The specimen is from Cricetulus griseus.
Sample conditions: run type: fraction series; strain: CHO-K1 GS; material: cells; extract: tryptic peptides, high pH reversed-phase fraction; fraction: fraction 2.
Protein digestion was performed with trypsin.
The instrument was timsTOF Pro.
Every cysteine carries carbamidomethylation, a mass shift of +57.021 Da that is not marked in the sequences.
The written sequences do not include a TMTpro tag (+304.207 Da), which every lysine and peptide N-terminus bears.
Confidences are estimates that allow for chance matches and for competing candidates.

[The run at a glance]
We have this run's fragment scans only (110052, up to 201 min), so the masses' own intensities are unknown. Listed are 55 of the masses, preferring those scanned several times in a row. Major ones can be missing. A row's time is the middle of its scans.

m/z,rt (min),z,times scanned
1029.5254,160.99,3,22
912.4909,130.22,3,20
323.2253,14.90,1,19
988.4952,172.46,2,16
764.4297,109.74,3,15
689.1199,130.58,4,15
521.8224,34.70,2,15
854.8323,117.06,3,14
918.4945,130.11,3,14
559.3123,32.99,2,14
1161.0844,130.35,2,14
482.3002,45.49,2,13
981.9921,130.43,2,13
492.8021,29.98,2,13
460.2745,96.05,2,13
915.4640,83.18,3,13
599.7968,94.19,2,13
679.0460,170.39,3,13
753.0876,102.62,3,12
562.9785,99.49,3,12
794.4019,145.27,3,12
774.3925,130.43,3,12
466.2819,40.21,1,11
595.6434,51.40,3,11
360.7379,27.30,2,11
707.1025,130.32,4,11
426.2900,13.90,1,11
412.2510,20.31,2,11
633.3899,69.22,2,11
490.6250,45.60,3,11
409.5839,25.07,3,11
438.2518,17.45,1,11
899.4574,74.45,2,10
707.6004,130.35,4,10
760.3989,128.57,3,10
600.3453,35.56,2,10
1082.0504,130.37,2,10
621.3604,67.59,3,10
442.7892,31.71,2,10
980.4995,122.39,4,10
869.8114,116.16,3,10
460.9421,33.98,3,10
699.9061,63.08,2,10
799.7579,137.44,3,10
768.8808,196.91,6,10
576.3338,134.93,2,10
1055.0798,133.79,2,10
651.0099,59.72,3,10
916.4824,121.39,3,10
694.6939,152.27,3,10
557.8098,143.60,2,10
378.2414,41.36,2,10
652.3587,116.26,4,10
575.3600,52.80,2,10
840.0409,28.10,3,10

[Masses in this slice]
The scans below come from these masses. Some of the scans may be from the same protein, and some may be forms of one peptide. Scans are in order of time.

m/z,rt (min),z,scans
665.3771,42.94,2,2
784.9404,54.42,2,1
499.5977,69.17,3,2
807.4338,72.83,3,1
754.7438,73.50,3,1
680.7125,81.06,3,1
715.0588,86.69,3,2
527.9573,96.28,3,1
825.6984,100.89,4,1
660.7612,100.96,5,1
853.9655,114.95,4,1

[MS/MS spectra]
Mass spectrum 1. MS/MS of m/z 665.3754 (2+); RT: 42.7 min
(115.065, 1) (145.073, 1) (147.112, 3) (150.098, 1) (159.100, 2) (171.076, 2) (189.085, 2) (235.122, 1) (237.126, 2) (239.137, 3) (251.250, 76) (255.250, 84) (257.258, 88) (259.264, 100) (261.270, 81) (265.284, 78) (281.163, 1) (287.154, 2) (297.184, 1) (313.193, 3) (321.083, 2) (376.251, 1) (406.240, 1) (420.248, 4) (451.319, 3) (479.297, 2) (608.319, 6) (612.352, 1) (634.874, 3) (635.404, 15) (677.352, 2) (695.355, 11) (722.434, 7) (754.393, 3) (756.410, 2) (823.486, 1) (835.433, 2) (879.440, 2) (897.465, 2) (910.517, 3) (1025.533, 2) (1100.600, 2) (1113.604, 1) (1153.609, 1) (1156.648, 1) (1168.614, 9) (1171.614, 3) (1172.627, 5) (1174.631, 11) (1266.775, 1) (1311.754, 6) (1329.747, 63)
Peak annotations:
420.25: b_1
451.32: y_1
608.32: b_3
635.40: y_3
677.35: b_4-H2O
695.36: b_4
722.43: y_4
823.49: y_5
879.44: b_6
910.52: y_6
1329.75: precursor
Top candidate: DSTSPSK [strong, 90%]

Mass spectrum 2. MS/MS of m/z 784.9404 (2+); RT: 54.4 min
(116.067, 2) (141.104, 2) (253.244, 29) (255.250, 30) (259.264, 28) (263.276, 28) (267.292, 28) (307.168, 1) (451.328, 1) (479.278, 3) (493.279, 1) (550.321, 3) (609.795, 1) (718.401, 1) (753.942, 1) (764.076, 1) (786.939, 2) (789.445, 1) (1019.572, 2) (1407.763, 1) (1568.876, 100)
Peak annotations:
451.33: y_1
479.28: b_2
550.32: b_3
718.40: b_5
789.45: b_6
1019.57: y_7
1568.88: precursor
Top candidate: SSAPAAAEEK [strong, 90%]

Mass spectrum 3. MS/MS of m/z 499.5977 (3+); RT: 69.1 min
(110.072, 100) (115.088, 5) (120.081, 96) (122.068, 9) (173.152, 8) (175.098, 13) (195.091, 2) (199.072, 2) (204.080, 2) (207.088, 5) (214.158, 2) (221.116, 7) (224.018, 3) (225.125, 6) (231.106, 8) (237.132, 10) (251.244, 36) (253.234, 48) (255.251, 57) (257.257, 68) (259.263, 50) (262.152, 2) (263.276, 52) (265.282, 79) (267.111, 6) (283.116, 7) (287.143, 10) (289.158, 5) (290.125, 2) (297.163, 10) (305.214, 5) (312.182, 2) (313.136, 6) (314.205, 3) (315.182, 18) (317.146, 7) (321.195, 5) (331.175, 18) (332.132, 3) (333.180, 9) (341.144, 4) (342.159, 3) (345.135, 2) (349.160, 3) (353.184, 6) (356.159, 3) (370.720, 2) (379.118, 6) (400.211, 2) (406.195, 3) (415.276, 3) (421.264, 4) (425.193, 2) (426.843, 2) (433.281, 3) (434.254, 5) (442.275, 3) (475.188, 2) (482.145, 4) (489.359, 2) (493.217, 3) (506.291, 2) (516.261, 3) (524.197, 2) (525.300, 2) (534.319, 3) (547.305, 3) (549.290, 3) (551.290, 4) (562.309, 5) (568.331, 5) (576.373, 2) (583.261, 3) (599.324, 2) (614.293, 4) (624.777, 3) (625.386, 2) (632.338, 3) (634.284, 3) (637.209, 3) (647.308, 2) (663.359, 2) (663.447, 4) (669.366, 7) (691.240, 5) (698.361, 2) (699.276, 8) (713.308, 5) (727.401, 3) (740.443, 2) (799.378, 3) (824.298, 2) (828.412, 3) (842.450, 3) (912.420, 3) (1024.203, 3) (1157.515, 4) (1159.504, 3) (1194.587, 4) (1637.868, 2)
Peak annotations:
110.07: Imm-H
120.08: Imm-F
305.21: intact tag
406.20: b_4-NH3++
434.25: b_1
534.32: a_2
551.29: y_4-NH3
562.31: b_2
568.33: y_4
663.36: a_3
669.37: y_5
828.41: b_4
912.42: b_5-NH3
Top candidate: EQEHTFVFR [strong, 95%]

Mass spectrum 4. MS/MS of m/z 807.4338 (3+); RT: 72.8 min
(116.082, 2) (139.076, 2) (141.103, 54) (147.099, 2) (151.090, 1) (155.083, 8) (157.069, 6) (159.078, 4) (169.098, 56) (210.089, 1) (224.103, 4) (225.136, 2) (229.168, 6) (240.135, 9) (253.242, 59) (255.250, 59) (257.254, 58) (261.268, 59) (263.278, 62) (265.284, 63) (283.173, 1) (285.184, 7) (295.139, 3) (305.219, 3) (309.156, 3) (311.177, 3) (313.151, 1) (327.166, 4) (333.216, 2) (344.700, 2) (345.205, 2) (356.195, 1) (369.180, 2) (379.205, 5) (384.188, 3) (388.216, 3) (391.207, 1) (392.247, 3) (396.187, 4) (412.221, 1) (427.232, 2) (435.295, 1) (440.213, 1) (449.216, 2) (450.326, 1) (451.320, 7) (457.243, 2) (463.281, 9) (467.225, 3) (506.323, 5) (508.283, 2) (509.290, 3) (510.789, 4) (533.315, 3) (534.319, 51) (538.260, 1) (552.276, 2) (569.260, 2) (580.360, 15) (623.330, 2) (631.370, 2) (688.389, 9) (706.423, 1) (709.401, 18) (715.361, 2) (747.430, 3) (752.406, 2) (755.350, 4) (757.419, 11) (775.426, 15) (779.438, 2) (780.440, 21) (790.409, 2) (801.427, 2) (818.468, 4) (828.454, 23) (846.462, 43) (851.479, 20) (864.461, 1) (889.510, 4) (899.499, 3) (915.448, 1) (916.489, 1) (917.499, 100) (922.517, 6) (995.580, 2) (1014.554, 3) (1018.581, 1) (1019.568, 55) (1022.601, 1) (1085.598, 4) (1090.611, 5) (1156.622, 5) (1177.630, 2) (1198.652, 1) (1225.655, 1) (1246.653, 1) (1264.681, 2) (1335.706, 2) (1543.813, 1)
Peak annotations:
141.10: int AP-CO
155.08: int PG
159.08: int SA
169.10: int AP
240.14: int AAP
313.15: int APGS
327.17: int SAAP
384.19: int PGSAA
392.25: b_1
435.30: a_2
440.21: int PAAAE
451.32: y_1
463.28: b_2
506.32: a_3
534.32: b_3
569.26: int PAAAEE
580.36: y_2
631.37: b_4
688.39: b_5
709.40: y_3
747.43: a_6
752.41: y_13++
757.42: b_6-H2O
775.43: b_6
780.44: y_4
801.43: precursor-H2O+++
818.47: a_7
828.45: b_7-H2O
846.46: b_7
851.48: y_5
889.51: a_8
899.50: b_8-H2O
917.50: b_8
922.52: y_6
1014.55: b_9
1019.57: y_7
1085.60: b_10
1090.61: y_8
1156.62: b_11
1177.63: y_9
1225.66: b_12-H2O
1246.65: y_10-H2O
1264.68: y_10
1335.71: y_11
Top candidate: SAAPGSAAPAASSAPAAAEEK [very strong, 99%]

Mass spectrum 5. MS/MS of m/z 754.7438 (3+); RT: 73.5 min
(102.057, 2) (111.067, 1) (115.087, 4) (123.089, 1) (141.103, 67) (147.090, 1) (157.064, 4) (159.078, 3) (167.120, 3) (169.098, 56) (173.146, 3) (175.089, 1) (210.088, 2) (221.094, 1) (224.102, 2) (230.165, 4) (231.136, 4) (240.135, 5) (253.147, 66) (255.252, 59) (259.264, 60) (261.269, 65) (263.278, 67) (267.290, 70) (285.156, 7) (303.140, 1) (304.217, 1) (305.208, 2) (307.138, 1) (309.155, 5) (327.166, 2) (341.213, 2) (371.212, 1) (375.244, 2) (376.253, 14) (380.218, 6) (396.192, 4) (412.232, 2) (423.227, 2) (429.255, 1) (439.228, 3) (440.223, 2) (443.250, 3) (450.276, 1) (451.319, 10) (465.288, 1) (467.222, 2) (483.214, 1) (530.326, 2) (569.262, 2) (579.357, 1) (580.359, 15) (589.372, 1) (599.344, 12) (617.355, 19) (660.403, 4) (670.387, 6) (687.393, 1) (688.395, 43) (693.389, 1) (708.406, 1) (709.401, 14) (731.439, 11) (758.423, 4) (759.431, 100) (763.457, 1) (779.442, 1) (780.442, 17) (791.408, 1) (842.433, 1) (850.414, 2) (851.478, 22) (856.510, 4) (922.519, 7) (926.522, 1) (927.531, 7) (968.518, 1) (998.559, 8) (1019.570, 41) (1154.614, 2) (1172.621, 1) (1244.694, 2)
Relative to scan 4, this peptide measures about 158.07 Da lighter. Shared peaks include that scan's y_1, y_2, y_3, y_4, y_5, y_6 and y_7. Moved by the same mass: scan 4's b_3 to 376.25 (b_1 here), b_5 to 530.33 (b_3 here), b_6 to 617.36 (b_4 here), b_7 to 688.40 (b_5 here), b_8 to 759.43 (b_6 here).
Peak annotations:
240.14: int AAP
327.17: int SAAP
376.25: b_1
451.32: y_1
530.33: b_3
580.36: y_2
599.34: b_4-H2O
617.36: b_4
660.40: a_5
670.39: b_5-H2O
688.40: b_5
709.40: y_3
731.44: a_6
759.43: b_6
780.44: y_4
851.48: y_5
922.52: y_6
927.53: b_8
998.56: b_9
1019.57: y_7
1154.61: b_11-H2O
1172.62: b_11
Top candidate: APGSAAPAASSAPAAAEEK [very strong, 99%]

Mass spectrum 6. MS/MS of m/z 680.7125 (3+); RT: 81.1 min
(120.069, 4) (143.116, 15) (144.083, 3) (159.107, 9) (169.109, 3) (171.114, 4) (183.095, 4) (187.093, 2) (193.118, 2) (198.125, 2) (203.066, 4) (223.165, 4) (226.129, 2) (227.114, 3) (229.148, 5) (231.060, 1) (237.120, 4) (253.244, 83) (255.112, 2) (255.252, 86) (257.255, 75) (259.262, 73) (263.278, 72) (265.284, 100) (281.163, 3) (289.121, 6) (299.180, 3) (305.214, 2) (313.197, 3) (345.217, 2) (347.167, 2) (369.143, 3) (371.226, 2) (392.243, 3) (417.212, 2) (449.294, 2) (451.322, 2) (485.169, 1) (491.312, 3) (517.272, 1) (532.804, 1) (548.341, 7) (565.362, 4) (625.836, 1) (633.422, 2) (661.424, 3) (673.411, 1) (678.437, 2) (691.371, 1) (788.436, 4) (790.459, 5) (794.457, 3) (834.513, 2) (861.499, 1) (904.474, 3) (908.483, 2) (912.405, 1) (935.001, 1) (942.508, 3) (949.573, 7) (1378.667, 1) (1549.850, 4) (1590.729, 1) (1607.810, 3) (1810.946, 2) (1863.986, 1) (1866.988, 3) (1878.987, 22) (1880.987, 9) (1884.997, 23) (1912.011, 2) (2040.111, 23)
Peak annotations:
305.21: intact tag
392.24: b_1
451.32: y_1
491.31: b_2
517.27: y_11+++
532.80: y_6++
548.34: b_3
565.36: y_2
625.84: y_8++
633.42: a_4
661.42: b_4
678.44: y_3
790.46: b_5
861.50: b_6
949.57: y_5
2040.11: precursor
Top candidate: SVGIEADDDRLNK [strong, 90%]

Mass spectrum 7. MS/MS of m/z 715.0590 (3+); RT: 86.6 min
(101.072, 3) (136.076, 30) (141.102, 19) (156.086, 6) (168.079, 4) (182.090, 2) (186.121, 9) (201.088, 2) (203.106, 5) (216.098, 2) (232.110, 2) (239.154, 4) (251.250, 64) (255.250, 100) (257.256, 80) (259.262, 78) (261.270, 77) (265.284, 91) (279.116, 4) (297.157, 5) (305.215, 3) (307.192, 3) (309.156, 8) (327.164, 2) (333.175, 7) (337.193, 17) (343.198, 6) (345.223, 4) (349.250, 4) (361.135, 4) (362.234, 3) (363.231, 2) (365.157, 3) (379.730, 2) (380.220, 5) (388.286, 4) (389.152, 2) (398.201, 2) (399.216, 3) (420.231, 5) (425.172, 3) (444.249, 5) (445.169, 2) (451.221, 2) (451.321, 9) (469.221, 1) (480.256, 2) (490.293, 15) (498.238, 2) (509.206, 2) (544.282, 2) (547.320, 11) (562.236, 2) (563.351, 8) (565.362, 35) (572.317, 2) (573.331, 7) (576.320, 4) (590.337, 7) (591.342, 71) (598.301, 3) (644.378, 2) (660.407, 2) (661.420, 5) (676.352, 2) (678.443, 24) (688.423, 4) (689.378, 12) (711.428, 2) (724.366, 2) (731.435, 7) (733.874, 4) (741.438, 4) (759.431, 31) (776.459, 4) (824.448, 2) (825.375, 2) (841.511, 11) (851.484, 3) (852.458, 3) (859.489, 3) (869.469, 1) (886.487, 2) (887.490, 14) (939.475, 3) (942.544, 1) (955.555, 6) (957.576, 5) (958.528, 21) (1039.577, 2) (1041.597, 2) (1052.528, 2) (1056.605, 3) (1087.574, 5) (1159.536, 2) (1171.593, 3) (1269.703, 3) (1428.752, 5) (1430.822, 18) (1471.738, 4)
Peak annotations:
101.07: Imm-Q
136.08: Imm-Y
297.16: int PAQ
305.22: intact tag
309.16: int QTP-H2O
327.16: int QTP
362.23: b_1
398.20: int QTPA
451.32: y_1
490.29: b_2
563.35: a_3
565.36: y_2
573.33: b_3-H2O
591.34: b_3
661.42: y_3-NH3
678.44: y_3
731.44: a_5
759.43: b_5
841.51: y_4
869.47: b_6-H2O
887.49: b_6
955.56: y_5
958.53: b_7
1039.58: y_6-NH3
1056.61: y_6
1087.57: b_8
1171.59: b_9-NH3
Top candidate: GQTPAQAETNYLNK [very strong, 99%]

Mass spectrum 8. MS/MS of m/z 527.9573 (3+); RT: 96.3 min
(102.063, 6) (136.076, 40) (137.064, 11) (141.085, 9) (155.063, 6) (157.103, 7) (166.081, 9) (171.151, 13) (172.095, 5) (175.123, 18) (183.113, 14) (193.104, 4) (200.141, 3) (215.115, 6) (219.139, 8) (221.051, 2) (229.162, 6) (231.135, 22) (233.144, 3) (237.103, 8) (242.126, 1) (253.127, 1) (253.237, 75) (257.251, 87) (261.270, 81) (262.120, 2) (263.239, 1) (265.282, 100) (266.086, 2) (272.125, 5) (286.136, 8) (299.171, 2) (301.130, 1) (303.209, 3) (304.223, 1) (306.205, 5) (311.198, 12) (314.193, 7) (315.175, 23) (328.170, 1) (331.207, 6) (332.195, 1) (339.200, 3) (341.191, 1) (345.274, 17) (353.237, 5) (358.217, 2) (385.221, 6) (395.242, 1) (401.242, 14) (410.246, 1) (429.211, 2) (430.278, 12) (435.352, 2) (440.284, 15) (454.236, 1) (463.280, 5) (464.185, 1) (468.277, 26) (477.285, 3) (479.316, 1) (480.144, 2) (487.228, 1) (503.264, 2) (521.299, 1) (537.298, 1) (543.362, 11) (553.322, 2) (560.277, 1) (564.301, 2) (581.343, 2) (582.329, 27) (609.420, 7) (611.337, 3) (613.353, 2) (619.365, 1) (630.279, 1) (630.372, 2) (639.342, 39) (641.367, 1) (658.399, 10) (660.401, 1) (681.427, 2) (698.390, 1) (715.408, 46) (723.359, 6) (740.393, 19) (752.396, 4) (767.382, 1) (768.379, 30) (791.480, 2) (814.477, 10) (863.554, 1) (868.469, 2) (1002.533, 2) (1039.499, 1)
Peak annotations:
136.08: Imm-Y
215.12: y_2-NH3
272.13: int VGD
331.21: y_3
430.28: y_4
440.28: a_1
468.28: b_1
543.36: y_5
564.30: b_2-H2O
582.33: b_2
611.34: a_3
639.34: b_3
641.37: y_6-NH3
658.40: y_6
698.39: y_7-NH3
715.41: y_7
740.39: a_4
768.38: b_4
814.48: y_8
1039.50: b_7
Top candidate: YNGEVGDIVVGR [very strong, 99%]

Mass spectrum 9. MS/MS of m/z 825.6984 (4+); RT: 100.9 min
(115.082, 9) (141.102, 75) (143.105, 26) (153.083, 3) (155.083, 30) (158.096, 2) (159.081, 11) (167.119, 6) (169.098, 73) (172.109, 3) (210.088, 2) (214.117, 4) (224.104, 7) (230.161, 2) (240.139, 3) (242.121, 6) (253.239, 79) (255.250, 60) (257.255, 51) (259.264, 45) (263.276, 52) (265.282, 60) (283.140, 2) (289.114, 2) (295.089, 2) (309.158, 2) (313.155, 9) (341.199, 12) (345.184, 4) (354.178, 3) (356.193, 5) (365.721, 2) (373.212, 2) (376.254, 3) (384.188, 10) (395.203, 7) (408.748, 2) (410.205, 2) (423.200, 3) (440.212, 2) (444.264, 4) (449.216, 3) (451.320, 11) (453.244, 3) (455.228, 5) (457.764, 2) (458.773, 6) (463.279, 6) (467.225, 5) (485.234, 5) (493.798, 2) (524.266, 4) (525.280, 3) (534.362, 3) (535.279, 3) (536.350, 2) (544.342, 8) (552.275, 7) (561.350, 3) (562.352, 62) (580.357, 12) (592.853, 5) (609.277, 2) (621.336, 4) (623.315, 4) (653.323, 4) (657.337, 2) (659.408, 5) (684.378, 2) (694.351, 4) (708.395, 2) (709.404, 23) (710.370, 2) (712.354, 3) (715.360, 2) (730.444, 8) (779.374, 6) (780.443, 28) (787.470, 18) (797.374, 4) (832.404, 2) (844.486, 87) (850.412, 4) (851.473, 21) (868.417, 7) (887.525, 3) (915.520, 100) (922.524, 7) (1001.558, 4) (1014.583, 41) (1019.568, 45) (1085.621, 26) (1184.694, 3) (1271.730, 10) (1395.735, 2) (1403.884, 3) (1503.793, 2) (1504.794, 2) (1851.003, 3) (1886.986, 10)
Relative to scan 4, this peptide measures about 879.48 Da heavier. The peaks in common include scan 4's y_1, y_2, y_3, y_4, y_5, y_6 and y_7. Shifted by that mass: scan 4's b_1 to 1271.73 (b_12 here).
Peak annotations:
141.10: int PA-CO
155.08: int PG
169.10: int PA
214.12: int AAA
283.14: int PAGG
354.18: int PAGGA
376.25: b_1
384.19: int PGSAA
440.21: int PAAAE
451.32: y_1
453.24: y_6-NH3++
463.28: b_2
485.23: int PAASSA
534.36: a_3
544.34: b_3-H2O
562.35: b_3
580.36: y_2
659.41: b_4
709.40: y_3
730.44: b_5
780.44: y_4
787.47: b_6
844.49: b_7
851.47: y_5
887.53: a_8
915.52: b_8
922.52: y_6
1001.56: y_7-H2O
1014.58: b_9
1019.57: y_7
1085.62: b_10
1184.69: b_11
1271.73: b_12
1503.79: y_13
1504.79: y_13 isotope
1886.99: y_18
Top candidate: ASVPAGGAVAVSAAPGSAAPAASSAPAAAEEK [very strong, 99%]

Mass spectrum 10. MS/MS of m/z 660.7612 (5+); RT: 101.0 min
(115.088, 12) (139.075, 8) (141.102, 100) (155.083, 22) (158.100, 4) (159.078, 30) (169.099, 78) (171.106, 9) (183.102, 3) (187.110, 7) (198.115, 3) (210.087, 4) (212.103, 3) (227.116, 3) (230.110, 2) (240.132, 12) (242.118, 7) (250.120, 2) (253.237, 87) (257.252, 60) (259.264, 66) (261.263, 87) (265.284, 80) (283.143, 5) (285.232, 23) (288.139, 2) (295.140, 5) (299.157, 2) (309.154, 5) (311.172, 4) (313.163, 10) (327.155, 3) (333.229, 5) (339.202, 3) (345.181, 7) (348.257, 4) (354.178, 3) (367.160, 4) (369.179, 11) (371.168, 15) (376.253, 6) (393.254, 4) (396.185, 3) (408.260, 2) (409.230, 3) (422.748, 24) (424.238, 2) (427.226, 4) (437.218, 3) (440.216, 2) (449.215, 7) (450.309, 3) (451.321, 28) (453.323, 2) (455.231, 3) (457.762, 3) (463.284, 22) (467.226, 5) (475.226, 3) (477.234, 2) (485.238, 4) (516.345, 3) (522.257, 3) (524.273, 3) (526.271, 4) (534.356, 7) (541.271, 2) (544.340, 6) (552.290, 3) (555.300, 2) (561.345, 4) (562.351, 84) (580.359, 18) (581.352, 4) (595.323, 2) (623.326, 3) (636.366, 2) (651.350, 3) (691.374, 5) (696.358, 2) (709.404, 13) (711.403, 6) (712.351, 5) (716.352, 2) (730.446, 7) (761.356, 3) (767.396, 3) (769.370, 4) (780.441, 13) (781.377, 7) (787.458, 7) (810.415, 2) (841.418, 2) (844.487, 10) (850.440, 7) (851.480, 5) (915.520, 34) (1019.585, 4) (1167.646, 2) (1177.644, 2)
Same neutral mass as scan 9, at another charge and at about the same time. Recurring here: scan 9's b_7, b_8, y_1, y_2, y_3, y_4, y_5 and y_7.
Peak annotations:
283.14: int PAGG
311.17: int AAPA
348.26: a_1
354.18: int PAGGA
376.25: b_1
440.22: int PAAAE
451.32: y_1
463.28: b_2
485.24: int PAASSA
534.36: a_3
544.34: b_3-H2O
562.35: b_3
580.36: y_2
709.40: y_3
730.45: b_5
780.44: y_4
787.46: b_6
844.49: b_7
851.48: y_5
915.52: b_8
1019.59: y_7
1177.64: y_9
Top candidate: ASVPAGGAVAVSAAPGSAAPAASSAPAAAEEK [strong, 90%]

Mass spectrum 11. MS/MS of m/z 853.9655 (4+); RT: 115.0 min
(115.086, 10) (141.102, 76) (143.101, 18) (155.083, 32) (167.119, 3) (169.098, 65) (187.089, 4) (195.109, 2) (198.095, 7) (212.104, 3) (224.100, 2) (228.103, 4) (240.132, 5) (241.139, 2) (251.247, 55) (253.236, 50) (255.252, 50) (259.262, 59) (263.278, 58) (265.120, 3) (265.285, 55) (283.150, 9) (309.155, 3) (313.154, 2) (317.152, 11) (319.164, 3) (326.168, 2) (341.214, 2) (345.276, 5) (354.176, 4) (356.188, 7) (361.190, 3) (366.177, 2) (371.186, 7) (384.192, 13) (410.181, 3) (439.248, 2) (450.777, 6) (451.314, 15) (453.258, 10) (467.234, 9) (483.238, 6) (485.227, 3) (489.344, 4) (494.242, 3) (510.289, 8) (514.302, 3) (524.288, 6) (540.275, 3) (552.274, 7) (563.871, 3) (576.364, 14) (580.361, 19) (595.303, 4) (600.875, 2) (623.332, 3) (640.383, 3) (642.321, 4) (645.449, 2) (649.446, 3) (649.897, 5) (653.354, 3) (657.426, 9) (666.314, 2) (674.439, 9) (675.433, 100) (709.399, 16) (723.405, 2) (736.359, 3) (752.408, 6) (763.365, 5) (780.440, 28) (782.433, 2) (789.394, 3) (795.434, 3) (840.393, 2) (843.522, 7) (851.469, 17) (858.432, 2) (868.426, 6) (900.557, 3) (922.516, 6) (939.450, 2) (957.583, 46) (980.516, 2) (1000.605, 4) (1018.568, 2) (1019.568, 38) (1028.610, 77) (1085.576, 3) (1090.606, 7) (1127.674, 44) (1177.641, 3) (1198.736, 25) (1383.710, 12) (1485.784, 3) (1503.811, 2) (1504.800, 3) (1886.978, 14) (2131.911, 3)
Compared with scan 10, the neutral mass is about 113.06 Da heavier. The peaks in common include that scan's y_1, y_2, y_3, y_4, y_5, y_7 and y_9. Moved by the same mass: scan 10's b_5 to 843.52 (b_6 here).
Peak annotations:
240.13: int AAP
354.18: int PAGGA
451.31: y_1
489.34: b_2
510.29: y_7++
576.36: b_3
580.36: y_2
657.43: b_4-H2O
675.43: b_4
709.40: y_3
752.41: y_13++
780.44: y_4
843.52: b_6
851.47: y_5
858.43: y_16-NH3++
900.56: b_7
922.52: y_6
957.58: b_8
1000.61: a_9
1019.57: y_7
1028.61: b_9
1090.61: y_8
1127.67: b_10
1177.64: y_9
1485.78: y_13-H2O
1503.81: y_13
1886.98: y_18
Top candidate: LASVPAGGAVAVSAAPGSAAPAASSAPAAAEEK [very strong, 99%]

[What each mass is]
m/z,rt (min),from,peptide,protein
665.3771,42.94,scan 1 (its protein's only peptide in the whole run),DSTSPSK,Trmt10c (rests on one peptide)
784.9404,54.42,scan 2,SSAPAAAEEK,Rplp2
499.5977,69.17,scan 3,EQEHTFVFR,Epb41l5
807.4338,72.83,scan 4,SAAPGSAAPAASSAPAAAEEK,Rplp2
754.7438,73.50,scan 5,APGSAAPAASSAPAAAEEK,Rplp2
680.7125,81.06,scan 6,SVGIEADDDRLNK,Rplp2
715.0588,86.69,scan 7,GQTPAQAETNYLNK,Epb41l5
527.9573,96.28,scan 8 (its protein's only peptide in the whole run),YNGEVGDIVVGR,Exosc2 (rests on one peptide)
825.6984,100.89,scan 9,ASVPAGGAVAVSAAPGSAAPAASSAPAAAEEK,Rplp2
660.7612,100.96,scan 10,ASVPAGGAVAVSAAPGSAAPAASSAPAAAEEK,Rplp2
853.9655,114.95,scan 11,LASVPAGGAVAVSAAPGSAAPAASSAPAAAEEK,Rplp2

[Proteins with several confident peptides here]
- Scans 2, 4, 5, 6, 9, 10 and 11: 6 peptides of Large ribosomal subunit protein P2 (Rplp2, G3I3H2). These scans cover residues 29-41 and 62-94 of its 115 residues.
- Scans 3 and 7: 2 peptides of Band 4.1-like protein 5 (Epb41l5, A0A9J7G1L8). These scans cover residues 210-223 and 294-302 of its 730 residues.